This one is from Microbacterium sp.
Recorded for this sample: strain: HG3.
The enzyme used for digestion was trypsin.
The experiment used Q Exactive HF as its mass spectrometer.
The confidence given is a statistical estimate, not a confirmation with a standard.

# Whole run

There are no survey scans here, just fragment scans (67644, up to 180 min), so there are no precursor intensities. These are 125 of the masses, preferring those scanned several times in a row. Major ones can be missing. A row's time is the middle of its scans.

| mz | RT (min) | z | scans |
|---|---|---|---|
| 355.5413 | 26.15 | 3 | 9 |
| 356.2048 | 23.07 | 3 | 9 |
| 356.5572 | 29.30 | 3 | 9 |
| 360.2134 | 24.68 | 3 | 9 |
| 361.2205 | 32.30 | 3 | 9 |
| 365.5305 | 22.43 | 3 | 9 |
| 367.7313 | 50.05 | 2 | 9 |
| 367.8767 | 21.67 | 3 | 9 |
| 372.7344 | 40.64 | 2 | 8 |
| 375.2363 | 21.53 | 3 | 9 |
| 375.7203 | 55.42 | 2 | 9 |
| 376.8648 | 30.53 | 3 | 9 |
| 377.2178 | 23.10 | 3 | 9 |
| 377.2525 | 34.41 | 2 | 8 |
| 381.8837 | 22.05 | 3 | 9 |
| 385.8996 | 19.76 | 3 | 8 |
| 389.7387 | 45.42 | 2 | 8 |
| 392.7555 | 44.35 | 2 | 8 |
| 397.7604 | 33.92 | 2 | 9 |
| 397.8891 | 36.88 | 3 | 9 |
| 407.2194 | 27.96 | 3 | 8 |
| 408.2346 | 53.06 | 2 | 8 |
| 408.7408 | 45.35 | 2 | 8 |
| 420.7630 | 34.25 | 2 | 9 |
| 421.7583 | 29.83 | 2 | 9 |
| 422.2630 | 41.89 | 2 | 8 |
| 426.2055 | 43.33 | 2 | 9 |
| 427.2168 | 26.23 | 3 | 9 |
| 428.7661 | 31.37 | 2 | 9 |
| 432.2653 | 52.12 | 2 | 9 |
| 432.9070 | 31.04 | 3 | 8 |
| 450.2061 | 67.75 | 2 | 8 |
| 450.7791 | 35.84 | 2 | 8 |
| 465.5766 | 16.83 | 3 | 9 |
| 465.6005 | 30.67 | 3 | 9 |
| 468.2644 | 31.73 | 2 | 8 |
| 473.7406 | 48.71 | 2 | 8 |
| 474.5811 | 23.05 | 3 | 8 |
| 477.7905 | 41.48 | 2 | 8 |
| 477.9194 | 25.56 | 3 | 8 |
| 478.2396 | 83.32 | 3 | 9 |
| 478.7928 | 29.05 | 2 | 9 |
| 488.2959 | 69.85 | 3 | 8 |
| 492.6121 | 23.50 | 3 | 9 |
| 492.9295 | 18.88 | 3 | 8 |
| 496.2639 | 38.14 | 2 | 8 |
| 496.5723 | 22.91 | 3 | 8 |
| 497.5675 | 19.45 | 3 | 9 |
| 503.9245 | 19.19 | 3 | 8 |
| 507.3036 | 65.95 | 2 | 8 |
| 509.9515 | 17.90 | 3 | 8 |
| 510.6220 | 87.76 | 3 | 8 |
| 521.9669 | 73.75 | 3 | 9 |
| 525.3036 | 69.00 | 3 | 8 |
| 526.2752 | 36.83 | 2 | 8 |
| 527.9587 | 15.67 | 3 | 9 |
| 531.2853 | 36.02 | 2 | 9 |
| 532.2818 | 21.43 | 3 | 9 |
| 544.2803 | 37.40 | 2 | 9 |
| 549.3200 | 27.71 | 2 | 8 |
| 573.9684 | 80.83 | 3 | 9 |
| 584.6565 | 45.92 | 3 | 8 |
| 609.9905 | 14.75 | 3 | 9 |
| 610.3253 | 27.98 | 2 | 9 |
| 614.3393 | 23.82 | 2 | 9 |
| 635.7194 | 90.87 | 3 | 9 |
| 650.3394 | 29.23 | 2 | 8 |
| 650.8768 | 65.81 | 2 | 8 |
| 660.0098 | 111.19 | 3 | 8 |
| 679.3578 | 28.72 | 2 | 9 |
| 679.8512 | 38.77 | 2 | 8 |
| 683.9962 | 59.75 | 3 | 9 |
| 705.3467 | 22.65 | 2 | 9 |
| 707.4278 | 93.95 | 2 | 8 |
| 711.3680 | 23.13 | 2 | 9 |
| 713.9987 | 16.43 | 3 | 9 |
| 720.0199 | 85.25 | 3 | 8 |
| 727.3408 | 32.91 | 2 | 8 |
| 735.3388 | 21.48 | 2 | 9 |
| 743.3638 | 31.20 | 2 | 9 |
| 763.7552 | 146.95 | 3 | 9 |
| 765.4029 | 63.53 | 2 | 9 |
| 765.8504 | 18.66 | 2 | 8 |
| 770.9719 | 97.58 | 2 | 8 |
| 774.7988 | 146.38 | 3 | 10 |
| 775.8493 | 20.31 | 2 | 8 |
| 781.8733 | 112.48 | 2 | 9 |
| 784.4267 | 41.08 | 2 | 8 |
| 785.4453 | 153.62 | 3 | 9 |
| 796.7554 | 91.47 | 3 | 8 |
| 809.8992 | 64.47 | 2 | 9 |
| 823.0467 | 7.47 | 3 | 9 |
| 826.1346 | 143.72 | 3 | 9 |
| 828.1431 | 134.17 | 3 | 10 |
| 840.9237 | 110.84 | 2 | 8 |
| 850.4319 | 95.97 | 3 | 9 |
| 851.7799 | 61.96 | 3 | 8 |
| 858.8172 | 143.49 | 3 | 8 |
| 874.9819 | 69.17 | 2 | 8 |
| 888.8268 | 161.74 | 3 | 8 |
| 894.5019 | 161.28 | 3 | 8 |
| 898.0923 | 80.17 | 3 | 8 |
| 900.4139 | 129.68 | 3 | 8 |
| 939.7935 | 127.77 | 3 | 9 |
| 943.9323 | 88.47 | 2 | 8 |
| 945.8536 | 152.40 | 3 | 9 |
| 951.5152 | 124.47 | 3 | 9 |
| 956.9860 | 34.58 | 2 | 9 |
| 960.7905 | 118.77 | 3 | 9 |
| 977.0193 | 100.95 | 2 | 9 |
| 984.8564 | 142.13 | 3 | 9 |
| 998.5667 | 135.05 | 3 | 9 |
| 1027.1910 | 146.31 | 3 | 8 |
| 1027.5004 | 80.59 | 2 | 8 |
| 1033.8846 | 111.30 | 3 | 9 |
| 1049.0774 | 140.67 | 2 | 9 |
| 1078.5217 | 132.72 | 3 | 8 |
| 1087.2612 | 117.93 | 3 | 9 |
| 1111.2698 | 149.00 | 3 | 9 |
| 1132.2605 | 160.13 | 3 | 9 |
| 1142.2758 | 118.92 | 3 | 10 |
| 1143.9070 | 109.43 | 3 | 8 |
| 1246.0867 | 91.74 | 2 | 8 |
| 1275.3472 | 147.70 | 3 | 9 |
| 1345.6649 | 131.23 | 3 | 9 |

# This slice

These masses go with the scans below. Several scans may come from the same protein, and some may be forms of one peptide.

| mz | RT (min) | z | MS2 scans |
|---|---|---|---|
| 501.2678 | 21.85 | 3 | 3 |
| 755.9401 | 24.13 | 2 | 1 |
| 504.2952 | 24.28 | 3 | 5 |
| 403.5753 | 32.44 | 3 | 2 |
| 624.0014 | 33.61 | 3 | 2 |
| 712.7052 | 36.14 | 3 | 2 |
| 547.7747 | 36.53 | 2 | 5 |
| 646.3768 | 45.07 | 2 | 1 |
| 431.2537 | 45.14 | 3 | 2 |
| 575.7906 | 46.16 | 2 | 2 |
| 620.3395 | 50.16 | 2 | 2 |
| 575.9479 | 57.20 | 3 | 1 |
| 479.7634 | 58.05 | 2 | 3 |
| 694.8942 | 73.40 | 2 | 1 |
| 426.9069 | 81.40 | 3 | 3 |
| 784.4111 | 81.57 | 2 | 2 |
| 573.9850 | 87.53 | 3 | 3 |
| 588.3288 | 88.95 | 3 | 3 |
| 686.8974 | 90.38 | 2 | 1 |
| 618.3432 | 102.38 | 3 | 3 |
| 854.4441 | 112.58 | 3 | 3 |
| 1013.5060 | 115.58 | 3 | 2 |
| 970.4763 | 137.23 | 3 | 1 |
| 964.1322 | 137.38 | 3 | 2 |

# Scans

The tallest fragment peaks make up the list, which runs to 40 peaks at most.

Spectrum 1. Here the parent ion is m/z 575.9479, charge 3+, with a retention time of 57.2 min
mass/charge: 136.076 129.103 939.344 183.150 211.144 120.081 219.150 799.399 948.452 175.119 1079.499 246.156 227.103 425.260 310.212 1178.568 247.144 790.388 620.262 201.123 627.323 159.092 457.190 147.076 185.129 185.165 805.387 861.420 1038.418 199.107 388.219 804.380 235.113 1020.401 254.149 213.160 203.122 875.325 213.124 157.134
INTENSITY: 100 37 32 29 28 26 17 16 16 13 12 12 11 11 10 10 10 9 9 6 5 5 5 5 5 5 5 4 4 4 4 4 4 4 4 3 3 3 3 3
Best candidate: SSYPLVMSAYSDHIR 99%
Explained peaks: 175.119 is y1 | 425.260 is y3 | 627.323 is y5 | 790.388 is y6 | 861.420 is y7 | 948.452 is y8 | 1079.499 is y9 | 1178.568 is y10 | 147.076 is a2 | 310.212 is internal PLV | 136.076 is immonium Y

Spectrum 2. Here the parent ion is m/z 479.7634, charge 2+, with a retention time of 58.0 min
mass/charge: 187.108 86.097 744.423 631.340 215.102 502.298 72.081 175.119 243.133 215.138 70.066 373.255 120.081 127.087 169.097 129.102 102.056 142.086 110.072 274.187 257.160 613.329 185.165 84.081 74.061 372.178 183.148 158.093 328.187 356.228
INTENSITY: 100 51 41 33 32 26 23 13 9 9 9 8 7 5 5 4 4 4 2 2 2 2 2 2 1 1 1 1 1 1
Best candidate: DVLEEVVR 99%
Explained peaks: 175.119 is y1 | 274.187 is y2 | 373.255 is y3 | 502.298 is y4 | 631.340 is y5 | 744.423 is y6 | 215.102 is b2 | 328.187 is b3 | 158.093 is y1-NH3 | 257.160 is y2-NH3 | 356.228 is y3-NH3 | 613.329 is y5-H2O | 187.108 is a2 | 215.138 is internal LE-CO | 243.133 is internal LE | 372.178 is internal LEE | 72.081 is immonium V | 86.097 is immonium L/I | 102.056 is immonium E

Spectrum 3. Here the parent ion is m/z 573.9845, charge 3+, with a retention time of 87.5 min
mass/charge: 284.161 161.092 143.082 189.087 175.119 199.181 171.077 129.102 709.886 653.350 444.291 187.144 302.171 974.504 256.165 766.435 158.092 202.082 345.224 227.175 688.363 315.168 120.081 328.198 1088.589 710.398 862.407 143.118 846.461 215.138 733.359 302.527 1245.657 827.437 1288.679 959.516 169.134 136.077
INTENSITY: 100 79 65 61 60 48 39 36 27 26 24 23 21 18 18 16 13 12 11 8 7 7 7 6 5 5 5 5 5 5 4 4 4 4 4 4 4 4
Best candidate: STLLSNLFRDEVGLR 99%
Explained peaks: 175.119 is y1 | 345.224 is y3 | 444.291 is y4 | 688.363 is y6 | 653.350 is y11 2+ | 709.886 is y12 2+ | 766.435 is y13 2+ | 189.087 is b2 | 302.171 is b3 | 158.092 is y1-NH3 | 328.198 is y3-NH3 | 827.437 is y7-NH3 | 974.504 is y8-NH3 | 171.077 is b2-H2O | 284.161 is b3-H2O | 161.092 is a2 | 187.144 is internal TL-CO | 199.181 is internal LL-CO | 202.082 is internal SN | 215.138 is internal TL | 227.175 is internal LL | 315.168 is internal LSN | 120.081 is immonium F

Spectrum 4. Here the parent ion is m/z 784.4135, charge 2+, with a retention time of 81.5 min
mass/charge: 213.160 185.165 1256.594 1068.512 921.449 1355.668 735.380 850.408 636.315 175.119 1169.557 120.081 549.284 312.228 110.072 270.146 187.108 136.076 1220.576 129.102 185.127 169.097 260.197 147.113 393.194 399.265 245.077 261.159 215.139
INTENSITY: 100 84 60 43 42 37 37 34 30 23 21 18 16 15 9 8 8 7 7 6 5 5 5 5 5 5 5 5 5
Best candidate: LVVSTFADVSGVMSR 99%
Explained peaks: 175.119 is y1 | 393.194 is y3 | 549.284 is y5 | 636.315 is y6 | 735.380 is y7 | 850.408 is y8 | 921.449 is y9 | 1068.512 is y10 | 1169.557 is y11 | 1256.594 is y12 | 1355.668 is y13 | 213.160 is b2 | 312.228 is b3 | 399.265 is b4 | 185.165 is a2 | 169.097 is internal VS-H2O | 187.108 is internal VS | 120.081 is immonium F

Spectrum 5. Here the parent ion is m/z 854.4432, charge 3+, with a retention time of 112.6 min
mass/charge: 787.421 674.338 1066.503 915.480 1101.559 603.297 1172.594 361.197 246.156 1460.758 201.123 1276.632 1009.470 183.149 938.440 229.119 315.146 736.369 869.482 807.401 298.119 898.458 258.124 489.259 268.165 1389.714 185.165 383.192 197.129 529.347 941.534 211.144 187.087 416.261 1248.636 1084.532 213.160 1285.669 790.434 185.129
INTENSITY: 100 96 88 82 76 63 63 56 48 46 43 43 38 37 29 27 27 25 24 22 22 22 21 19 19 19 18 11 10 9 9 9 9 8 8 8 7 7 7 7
Best candidate: LVDEAHAAMAGPLLAWQLANQWR 99%
Explained peaks: 361.197 is y2 | 489.259 is y3 | 603.297 is y4 | 674.338 is y5 | 787.421 is y6 | 915.480 is y7 | 1101.559 is y8 | 1172.594 is y9 | 1285.669 is y10 | 213.160 is b2 | 736.369 is b7 | 807.401 is b8 | 938.440 is b9 | 1009.470 is b10 | 1066.503 is b11 | 1276.632 is b13 | 1389.714 is b14 | 1460.758 is b15 | 898.458 is y7-NH3 | 1084.532 is y8-NH3 | 185.165 is a2 | 1248.636 is a13 | 183.149 is internal PL-CO | 185.129 is internal LA | 211.144 is internal PL | 258.124 is internal AW | 268.165 is internal GPL | 315.146 is internal WQ

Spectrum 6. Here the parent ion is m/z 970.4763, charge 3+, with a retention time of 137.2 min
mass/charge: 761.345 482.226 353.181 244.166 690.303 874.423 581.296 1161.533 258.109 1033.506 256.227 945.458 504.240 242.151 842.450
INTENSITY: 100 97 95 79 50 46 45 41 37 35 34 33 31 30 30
Best candidate: AYNLDQVM[Oxidation]DGALDPIIESAIAADEEAR selected as M+3 55%
Explained peaks: 504.240 is y4 | 690.303 is y6 | 761.345 is y7 | 874.423 is y8 | 945.458 is y9 | 1161.533 is y11 | 242.151 is internal GAL | 258.109 is internal AAD

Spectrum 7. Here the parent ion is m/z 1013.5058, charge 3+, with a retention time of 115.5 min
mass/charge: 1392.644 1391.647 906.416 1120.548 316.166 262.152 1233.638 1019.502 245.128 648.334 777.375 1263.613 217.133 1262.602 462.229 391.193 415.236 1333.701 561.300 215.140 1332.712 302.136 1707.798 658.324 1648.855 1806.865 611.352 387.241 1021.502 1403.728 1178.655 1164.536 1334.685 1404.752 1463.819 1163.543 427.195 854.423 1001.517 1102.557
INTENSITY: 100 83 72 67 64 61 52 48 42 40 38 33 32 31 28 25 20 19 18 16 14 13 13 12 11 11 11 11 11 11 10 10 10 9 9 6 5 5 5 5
Best candidate: SDVADFVGRDTVEPFAVLTLEESVAESR 98%
Explained peaks: 262.152 is y2 | 391.193 is y3 | 462.229 is y4 | 561.300 is y5 | 648.334 is y6 | 777.375 is y7 | 906.416 is y8 | 1019.502 is y9 | 1120.548 is y10 | 1233.638 is y11 | 1332.712 is y12 | 1403.728 is y13 | 302.136 is b3 | 1163.543 is b11 | 1262.602 is b12 | 1391.647 is b13 | 245.128 is y2-NH3 | 215.140 is internal LT | 316.166 is internal PFA | 415.236 is internal PFAV | 1263.613 is b12 M+1 | 1392.644 is b13 M+1

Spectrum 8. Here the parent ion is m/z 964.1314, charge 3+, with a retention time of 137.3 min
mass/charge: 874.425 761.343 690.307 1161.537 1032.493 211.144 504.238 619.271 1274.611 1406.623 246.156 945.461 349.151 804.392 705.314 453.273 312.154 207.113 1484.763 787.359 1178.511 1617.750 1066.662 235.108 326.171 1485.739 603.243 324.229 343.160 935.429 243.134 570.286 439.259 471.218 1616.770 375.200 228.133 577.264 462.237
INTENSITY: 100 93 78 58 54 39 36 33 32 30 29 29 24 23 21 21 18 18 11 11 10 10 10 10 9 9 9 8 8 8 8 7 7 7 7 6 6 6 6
Best candidate: AYNLDQVMDGALDPIIESAIAADEEAR 99%
Explained peaks: 246.156 is y2 | 375.200 is y3 | 504.238 is y4 | 619.271 is y5 | 690.307 is y6 | 761.343 is y7 | 874.425 is y8 | 945.461 is y9 | 1032.493 is y10 | 1161.537 is y11 | 1274.611 is y12 | 1484.763 is y14 | 235.108 is b2 | 349.151 is b3 | 462.237 is b4 | 577.264 is b5 | 705.314 is b6 | 804.392 is b7 | 935.429 is b8 | 1178.511 is b11 | 1406.623 is b13 | 1616.770 is b15 | 787.359 is b7-NH3 | 207.113 is a2 | 211.144 is internal PI | 228.133 is internal NL | 243.134 is internal IE | 324.229 is internal PII | 326.171 is internal LDP | 343.160 is internal NLD | 439.259 is internal LDPI | 453.273 is internal PIIE | 471.218 is internal NLDQ

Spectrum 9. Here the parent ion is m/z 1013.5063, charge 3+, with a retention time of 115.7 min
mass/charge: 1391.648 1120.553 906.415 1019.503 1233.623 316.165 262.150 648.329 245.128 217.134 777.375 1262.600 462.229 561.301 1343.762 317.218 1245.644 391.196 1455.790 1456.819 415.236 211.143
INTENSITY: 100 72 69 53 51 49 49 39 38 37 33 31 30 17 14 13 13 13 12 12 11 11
Same precursor as scan 7 and at about the same time. Recurring here: that scan's y4, y5, y6, y7, y8, y9, y10 and y11.
Best candidate: SDVADFVGRDTVEPFAVLTLEESVAESR 85%
Explained peaks: 262.150 is y2 | 391.196 is y3 | 462.229 is y4 | 561.301 is y5 | 648.329 is y6 | 777.375 is y7 | 906.415 is y8 | 1019.503 is y9 | 1120.553 is y10 | 1233.623 is y11 | 1262.600 is b12 | 1391.648 is b13 | 245.128 is y2-NH3 | 316.165 is internal PFA | 415.236 is internal PFAV

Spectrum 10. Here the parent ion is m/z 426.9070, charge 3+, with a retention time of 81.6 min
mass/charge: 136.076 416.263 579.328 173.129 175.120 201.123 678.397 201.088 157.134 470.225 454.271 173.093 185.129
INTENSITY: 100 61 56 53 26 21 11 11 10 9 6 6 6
Best candidate: SLAESIVYGALR 45% / SIAESIVYGALR 45%
Explained peaks (best match): 175.120 is y1 | 416.263 is y4 | 579.328 is y5 | 678.397 is y6 | 201.123 is b2 | 470.225 is b5-H2O | 173.129 is a2 | 157.134 is internal LA-CO | 173.093 is internal AE-CO | 185.129 is internal LA | 201.088 is internal AE | 136.076 is immonium Y

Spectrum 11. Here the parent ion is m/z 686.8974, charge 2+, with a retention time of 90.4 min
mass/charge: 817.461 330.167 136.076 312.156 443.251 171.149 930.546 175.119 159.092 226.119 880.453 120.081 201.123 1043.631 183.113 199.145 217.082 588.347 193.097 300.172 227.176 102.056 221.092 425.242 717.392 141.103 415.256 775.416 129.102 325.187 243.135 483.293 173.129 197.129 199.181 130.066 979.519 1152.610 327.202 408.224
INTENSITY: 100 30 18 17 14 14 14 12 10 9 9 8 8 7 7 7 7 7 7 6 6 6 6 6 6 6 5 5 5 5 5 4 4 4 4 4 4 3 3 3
Best candidate: LSELLPVMTLTR 90%
Explained peaks: 175.119 is y1 | 817.461 is y7 | 930.546 is y8 | 1043.631 is y9 | 201.123 is b2 | 330.167 is b3 | 443.251 is b4 | 183.113 is b2-H2O | 312.156 is b3-H2O | 425.242 is b4-H2O | 173.129 is a2 | 415.256 is a4 | 197.129 is internal PV | 199.181 is internal LL-CO | 217.082 is internal SE | 227.176 is internal LL | 243.135 is internal EL | 102.056 is immonium E

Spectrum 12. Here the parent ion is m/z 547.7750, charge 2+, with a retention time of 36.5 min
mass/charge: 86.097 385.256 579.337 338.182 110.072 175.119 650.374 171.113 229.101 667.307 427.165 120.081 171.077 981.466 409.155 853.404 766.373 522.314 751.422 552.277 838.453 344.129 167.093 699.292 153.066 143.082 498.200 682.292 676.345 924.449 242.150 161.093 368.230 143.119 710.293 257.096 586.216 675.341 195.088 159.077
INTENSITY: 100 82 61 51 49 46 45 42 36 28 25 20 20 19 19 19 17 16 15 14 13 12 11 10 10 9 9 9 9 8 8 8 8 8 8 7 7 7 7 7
Best candidate: LGASVDVDYR 90%
Explained peaks: 175.119 is y1 | 338.182 is y2 | 552.277 is y4 | 667.307 is y5 | 766.373 is y6 | 853.404 is y7 | 924.449 is y8 | 981.466 is y9 | 171.113 is b2 | 242.150 is b3 | 143.119 is a2 | 159.077 is internal AS | 86.097 is immonium L/I

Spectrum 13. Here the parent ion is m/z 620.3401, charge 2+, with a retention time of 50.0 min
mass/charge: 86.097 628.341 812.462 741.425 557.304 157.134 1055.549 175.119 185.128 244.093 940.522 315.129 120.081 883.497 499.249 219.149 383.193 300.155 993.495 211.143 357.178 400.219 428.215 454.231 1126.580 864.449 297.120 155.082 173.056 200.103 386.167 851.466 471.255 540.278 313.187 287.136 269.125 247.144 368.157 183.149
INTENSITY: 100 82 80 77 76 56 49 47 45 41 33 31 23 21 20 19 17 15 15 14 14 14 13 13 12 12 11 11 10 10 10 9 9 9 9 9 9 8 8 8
Best candidate: LADGAALAPLGDR 99%
Explained peaks: 175.119 is y1 | 557.304 is y5 | 628.341 is y6 | 741.425 is y7 | 812.462 is y8 | 883.497 is y9 | 940.522 is y10 | 1055.549 is y11 | 1126.580 is y12 | 185.128 is b2 | 300.155 is b3 | 357.178 is b4 | 428.215 is b5 | 499.249 is b6 | 540.278 is y5-NH3 | 157.134 is a2 | 400.219 is a5 | 471.255 is a6 | 173.056 is internal DG | 183.149 is internal PL-CO | 200.103 is internal GAA | 211.143 is internal PL | 244.093 is internal ADG | 313.187 is internal GAAL | 315.129 is internal ADGA | 383.193 is internal PLGD | 86.097 is immonium L/I

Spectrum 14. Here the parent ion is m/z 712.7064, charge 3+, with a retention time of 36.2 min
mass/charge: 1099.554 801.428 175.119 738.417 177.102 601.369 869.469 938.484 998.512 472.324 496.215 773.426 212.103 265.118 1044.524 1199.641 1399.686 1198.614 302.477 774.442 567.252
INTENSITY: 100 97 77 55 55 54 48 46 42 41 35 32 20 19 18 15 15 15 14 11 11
Best candidate: EYVRPGVHVTEMHEALLR 99%
Explained peaks: 175.119 is y1 | 472.324 is y4 | 601.369 is y5 | 738.417 is y6 | 869.469 is y7 | 998.512 is y8 | 1099.554 is y9 | 1198.614 is y10 | 801.428 is b7 | 938.484 is b8 | 265.118 is a2 | 773.426 is a7

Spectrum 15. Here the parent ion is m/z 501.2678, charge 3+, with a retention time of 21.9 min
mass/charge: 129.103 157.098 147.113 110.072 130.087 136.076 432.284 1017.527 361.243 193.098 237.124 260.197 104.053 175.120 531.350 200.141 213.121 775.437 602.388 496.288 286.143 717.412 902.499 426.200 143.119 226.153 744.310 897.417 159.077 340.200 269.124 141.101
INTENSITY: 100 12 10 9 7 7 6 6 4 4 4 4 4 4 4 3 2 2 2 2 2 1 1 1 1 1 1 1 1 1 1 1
Best candidate: GVEAKN[Deamidated]GQDAVATLK 90%
Explained peaks: 147.113 is y1 | 260.197 is y2 | 361.243 is y3 | 432.284 is y4 | 531.350 is y5 | 602.388 is y6 | 717.412 is y7 | 902.499 is y9 | 1017.527 is y10 | 157.098 is b2 | 286.143 is b3 | 130.087 is y1-NH3 | 129.103 is a2 | 200.141 is internal AK

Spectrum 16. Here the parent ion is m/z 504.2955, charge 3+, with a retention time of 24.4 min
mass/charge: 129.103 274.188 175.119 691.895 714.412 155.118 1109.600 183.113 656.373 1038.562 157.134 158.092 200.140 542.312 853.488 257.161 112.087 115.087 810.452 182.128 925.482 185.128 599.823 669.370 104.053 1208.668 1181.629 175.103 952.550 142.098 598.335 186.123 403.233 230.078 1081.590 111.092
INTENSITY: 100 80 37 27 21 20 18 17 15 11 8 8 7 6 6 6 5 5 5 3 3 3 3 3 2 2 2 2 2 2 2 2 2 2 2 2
Best candidate: KALDNVRPTLEVR 99%
Explained peaks: 175.119 is y1 | 274.188 is y2 | 403.233 is y3 | 714.412 is y6 | 542.312 is y9 2+ | 599.823 is y10 2+ | 656.373 is y11 2+ | 691.895 is y12 2+ | 200.140 is b2 | 158.092 is y1-NH3 | 257.161 is y2-NH3 | 853.488 is y7-NH3 | 952.550 is y8-NH3 | 1181.629 is y10-NH3 | 182.128 is b2-H2O | 183.113 is b2-NH3 | 157.134 is internal AL-CO | 185.128 is internal AL | 230.078 is internal DN | 112.087 is immonium R-NH3

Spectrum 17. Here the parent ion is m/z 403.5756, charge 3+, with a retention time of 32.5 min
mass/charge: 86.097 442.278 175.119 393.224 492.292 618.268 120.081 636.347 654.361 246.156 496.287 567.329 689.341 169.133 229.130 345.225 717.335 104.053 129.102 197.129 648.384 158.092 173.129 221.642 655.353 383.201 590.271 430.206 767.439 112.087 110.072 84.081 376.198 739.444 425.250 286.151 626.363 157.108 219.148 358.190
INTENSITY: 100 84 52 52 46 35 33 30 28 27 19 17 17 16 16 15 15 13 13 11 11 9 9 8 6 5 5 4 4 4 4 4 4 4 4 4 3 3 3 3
Best candidate: REPLASLPVAR 99%
Explained peaks: 175.119 is y1 | 246.156 is y2 | 345.225 is y3 | 442.278 is y4 | 221.642 is y4 2+ | 286.151 is b2 | 383.201 is b3 | 496.287 is b4 | 567.329 is b5 | 654.361 is b6 | 767.439 is b7 | 157.108 is y1-H2O | 158.092 is y1-NH3 | 229.130 is y2-NH3 | 425.250 is y4-NH3 | 636.347 is b6-H2O | 626.363 is a6 | 739.444 is a7 | 169.133 is internal PV-CO | 197.129 is internal PV | 86.097 is immonium L/I | 112.087 is immonium R-NH3
Likely interfering peptide: GRDTMGVVFAR/3 at m/z 403.54, with 393.224 is y3 | 430.206 is b4 | 492.292 is y4 | 618.268 is b6 | 648.384 is y6 | 717.335 is b7

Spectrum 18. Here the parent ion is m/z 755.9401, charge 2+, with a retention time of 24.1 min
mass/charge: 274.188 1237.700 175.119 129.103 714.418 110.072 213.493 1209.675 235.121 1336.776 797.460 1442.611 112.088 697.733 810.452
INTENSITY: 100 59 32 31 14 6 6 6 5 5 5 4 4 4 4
The same neutral mass as scan 16, in a different charge state and at about the same time. The peaks in common include scan 16's y1, y2 and y6.
Best candidate: KALDNVRPTLEVR 90%
Explained peaks: 175.119 is y1 | 274.188 is y2 | 714.418 is y6 | 797.460 is b7 | 1237.700 is b11 | 1336.776 is b12 | 112.088 is immonium R-NH3

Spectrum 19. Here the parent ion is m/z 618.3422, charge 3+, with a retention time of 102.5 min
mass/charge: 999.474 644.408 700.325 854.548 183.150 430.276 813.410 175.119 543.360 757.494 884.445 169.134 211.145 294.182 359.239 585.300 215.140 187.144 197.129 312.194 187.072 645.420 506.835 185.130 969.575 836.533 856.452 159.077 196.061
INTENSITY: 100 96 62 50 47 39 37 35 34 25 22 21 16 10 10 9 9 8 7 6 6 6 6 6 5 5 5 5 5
Best candidate: DARLEDLADPLTLALAR 99%
Explained peaks: 175.119 is y1 | 359.239 is y3 | 430.276 is y4 | 543.360 is y5 | 644.408 is y6 | 757.494 is y7 | 854.548 is y8 | 969.575 is y9 | 187.072 is b2 | 585.300 is b5 | 700.325 is b6 | 813.410 is b7 | 884.445 is b8 | 999.474 is b9 | 836.533 is y8-H2O | 159.077 is a2 | 856.452 is a8 | 183.150 is internal PL-CO | 185.130 is internal LA | 187.144 is internal LT-CO | 197.129 is internal LT-H2O | 211.145 is internal PL | 215.140 is internal LT | 294.182 is internal PLT-H2O | 312.194 is internal PLT

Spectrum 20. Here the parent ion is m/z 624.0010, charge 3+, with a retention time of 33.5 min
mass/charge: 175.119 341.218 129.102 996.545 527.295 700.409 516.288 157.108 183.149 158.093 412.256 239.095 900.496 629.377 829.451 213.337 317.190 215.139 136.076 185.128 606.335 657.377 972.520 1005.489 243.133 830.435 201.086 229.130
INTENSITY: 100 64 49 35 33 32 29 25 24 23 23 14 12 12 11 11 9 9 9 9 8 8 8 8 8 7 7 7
Best candidate: RLAADRSEAAEALAQAAR 90%
Explained peaks: 175.119 is y1 | 317.190 is y3 | 516.288 is y5 | 629.377 is y6 | 700.409 is y7 | 829.451 is y8 | 900.496 is y9 | 527.295 is b5 | 157.108 is y1-H2O | 158.093 is y1-NH3 | 229.130 is y2-NH3 | 185.128 is internal LA | 201.086 is internal EA

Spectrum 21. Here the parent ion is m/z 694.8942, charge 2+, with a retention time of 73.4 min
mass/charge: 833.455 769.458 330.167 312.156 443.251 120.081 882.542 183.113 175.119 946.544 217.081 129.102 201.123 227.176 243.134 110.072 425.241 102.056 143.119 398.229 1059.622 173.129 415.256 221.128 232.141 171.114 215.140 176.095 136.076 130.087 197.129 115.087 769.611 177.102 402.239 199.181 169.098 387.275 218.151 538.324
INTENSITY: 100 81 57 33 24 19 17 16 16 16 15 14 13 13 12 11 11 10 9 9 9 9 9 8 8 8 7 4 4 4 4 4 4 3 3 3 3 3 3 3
Compared with scan 11, the neutral mass is about 15.99 Da heavier. Shared peaks include scan 11's b2, b3, b4 and y1. Moved by the same mass: that scan's y7 to 833.455, y8 to 946.544, y9 to 1059.622.
Best candidate: LSELLPVM[Oxidation]TLTR 90%
Explained peaks: 175.119 is y1 | 833.455 is y7 | 946.544 is y8 | 1059.622 is y9 | 201.123 is b2 | 330.167 is b3 | 443.251 is b4 | 769.458 is y7-CH4SO | 882.542 is y8-CH4SO | 183.113 is b2-H2O | 312.156 is b3-H2O | 425.241 is b4-H2O | 538.324 is b5-H2O | 173.129 is a2 | 415.256 is a4 | 197.129 is internal PV | 199.181 is internal LL-CO | 215.140 is internal TL | 217.081 is internal SE | 227.176 is internal LL | 243.134 is internal EL | 102.056 is immonium E

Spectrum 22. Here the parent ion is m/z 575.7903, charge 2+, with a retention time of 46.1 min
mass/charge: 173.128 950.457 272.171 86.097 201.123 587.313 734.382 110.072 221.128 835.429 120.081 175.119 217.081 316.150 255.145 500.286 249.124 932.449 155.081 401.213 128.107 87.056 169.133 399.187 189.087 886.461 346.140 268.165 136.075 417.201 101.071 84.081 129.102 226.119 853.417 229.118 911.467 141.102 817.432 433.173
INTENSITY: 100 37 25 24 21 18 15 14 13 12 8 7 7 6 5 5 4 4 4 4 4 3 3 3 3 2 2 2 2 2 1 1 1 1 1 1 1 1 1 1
Best candidate: SIDTFSVEPR 99%
Explained peaks: 175.119 is y1 | 272.171 is y2 | 401.213 is y3 | 500.286 is y4 | 587.313 is y5 | 734.382 is y6 | 835.429 is y7 | 950.457 is y8 | 201.123 is b2 | 316.150 is b3 | 417.201 is b4 | 255.145 is y2-NH3 | 932.449 is y8-H2O | 399.187 is b4-H2O | 173.128 is a2 | 189.087 is internal DT-CO | 217.081 is internal DT | 221.128 is internal TF-CO | 229.118 is internal ID | 249.124 is internal TF | 86.097 is immonium L/I | 120.081 is immonium F

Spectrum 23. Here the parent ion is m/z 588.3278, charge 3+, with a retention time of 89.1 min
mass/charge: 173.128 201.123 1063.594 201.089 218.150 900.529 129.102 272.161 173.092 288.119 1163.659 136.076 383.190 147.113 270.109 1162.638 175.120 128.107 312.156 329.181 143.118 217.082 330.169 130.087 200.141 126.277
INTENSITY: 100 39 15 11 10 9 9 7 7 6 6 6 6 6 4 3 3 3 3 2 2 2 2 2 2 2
Best candidate: SLAESIVYGALRGVEAK 45% / SIAESIVYGALRGVEAK 45%
Explained peaks (best match): 147.113 is y1 | 218.150 is y2 | 900.529 is y9 | 1063.594 is y10 | 201.123 is b2 | 272.161 is b3 | 129.102 is y1-H2O | 130.087 is y1-NH3 | 200.141 is y2-H2O | 329.181 is y3-H2O | 330.169 is y3-NH3 | 383.190 is b4-H2O | 173.128 is a2 | 173.092 is internal AE-CO | 201.089 is internal AE | 217.082 is internal ES | 270.109 is internal AES-H2O | 288.119 is internal AES | 136.076 is immonium Y

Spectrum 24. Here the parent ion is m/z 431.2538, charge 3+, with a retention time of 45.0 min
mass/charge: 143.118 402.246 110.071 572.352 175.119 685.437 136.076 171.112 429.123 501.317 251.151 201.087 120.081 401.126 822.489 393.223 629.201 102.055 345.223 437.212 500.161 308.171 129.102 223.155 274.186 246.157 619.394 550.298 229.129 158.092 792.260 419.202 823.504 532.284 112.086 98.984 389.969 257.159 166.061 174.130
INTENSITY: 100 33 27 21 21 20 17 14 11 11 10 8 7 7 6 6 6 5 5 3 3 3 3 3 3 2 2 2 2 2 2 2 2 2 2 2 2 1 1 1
Best candidate: GIEAVHLAVGVAR 99%
Explained peaks: 175.119 is y1 | 246.157 is y2 | 345.223 is y3 | 402.246 is y4 | 501.317 is y5 | 572.352 is y6 | 685.437 is y7 | 822.489 is y8 | 171.112 is b2 | 158.092 is y1-NH3 | 229.129 is y2-NH3 | 143.118 is a2 | 201.087 is internal EA | 223.155 is internal HL-CO | 251.151 is internal HL | 308.171 is internal AVH | 437.212 is internal EAVH | 102.055 is immonium E | 110.071 is immonium H | 112.086 is immonium R-NH3

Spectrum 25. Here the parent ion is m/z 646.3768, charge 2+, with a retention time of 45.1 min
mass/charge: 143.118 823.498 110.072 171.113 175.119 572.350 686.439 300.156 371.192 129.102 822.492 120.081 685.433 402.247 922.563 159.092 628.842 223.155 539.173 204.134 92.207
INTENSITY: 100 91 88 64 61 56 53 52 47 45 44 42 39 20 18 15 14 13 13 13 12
The same neutral mass as scan 24, in a different charge state and at about the same time. Recurring here: that scan's b2, y1, y4, y6, y7 and y8.
Best candidate: GIEAVHLAVGVAR 99%
Explained peaks: 175.119 is y1 | 402.247 is y4 | 572.350 is y6 | 685.433 is y7 | 822.492 is y8 | 171.113 is b2 | 300.156 is b3 | 371.192 is b4 | 143.118 is a2 | 110.072 is immonium H

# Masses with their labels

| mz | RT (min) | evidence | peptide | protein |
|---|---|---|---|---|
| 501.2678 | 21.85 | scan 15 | GVEAKN[Deamidated]GQDAVATLK | rpsG |
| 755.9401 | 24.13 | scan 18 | KALDNVRPTLEVR | rpsG |
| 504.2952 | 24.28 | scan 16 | KALDNVRPTLEVR | rpsG |
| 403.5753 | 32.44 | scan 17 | REPLASLPVAR | AAA family ATPase (A0AAJ5VEP0) |
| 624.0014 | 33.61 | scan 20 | RLAADRSEAAEALAQAAR | AAA family ATPase (A0AAJ5VEP0) |
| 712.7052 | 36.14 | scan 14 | EYVRPGVHVTEMHEALLR | AAA family ATPase (A0AAJ5VEP0) |
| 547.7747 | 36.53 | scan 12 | LGASVDVDYR | AAA family ATPase (A0AAJ5VEP0) |
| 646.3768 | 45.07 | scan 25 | GIEAVHLAVGVAR | AAA family ATPase (A0AAJ5VEP0) |
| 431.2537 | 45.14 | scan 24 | GIEAVHLAVGVAR | AAA family ATPase (A0AAJ5VEP0) |
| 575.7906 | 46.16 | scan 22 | SIDTFSVEPR | AAA family ATPase (A0AAJ5VEP0) |
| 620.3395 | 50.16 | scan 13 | LADGAALAPLGDR | - |
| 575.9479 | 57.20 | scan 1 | SSYPLVMSAYSDHIR | - |
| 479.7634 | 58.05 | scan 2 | DVLEEVVR | - |
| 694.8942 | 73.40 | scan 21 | LSELLPVM[Oxidation]TLTR | AAA family ATPase (A0AAJ5VEP0) |
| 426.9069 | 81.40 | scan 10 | SLAESIVYGALR (I or L uncertain) | rpsG |
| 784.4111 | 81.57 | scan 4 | LVVSTFADVSGVMSR | AAA family ATPase (A0AAJ5VEP0) |
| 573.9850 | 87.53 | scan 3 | STLLSNLFRDEVGLR | AAA family ATPase (A0AAJ5VEP0) |
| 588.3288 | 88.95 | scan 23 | SLAESIVYGALRGVEAK (I or L uncertain) | rpsG |
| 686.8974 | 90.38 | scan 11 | LSELLPVMTLTR | AAA family ATPase (A0AAJ5VEP0) |
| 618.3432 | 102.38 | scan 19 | DARLEDLADPLTLALAR | AAA family ATPase (A0AAJ5VEP0) |
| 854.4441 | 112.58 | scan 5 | LVDEAHAAMAGPLLAWQLANQWR | AAA family ATPase (A0AAJ5VEP0) |
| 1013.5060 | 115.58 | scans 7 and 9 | SDVADFVGRDTVEPFAVLTLEESVAESR | AAA family ATPase (A0AAJ5VEP0) |
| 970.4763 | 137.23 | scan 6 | AYNLDQVM[Oxidation]DGALDPIIESAIAADEEAR selected as M+3 (uncertain) | - |
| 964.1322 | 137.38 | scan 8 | AYNLDQVMDGALDPIIESAIAADEEAR | - |

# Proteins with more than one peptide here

- Scans 3, 4, 5, 7, 9, 11, 12, 14, 17, 19, 20, 21, 22, 24 and 25: 12 peptides of AAA family ATPase (PWF71_12555, A0AAJ5VEP0, Microbacterium maritypicum). These scans cover residues 68-82, 103-115, 197-221, 428-445, 565-582, 630-640, 730-752, 875-886, 993-1020, 1100-1116 and 1121-1130 of its 1222 residues.
- Scans 10, 15, 16, 18 and 23: 4 peptides of 30S ribosomal protein S7 (rpsG, A0ACD4B4C4, Microbacterium maritypicum). These scans cover residues 37-76 of its 156 residues.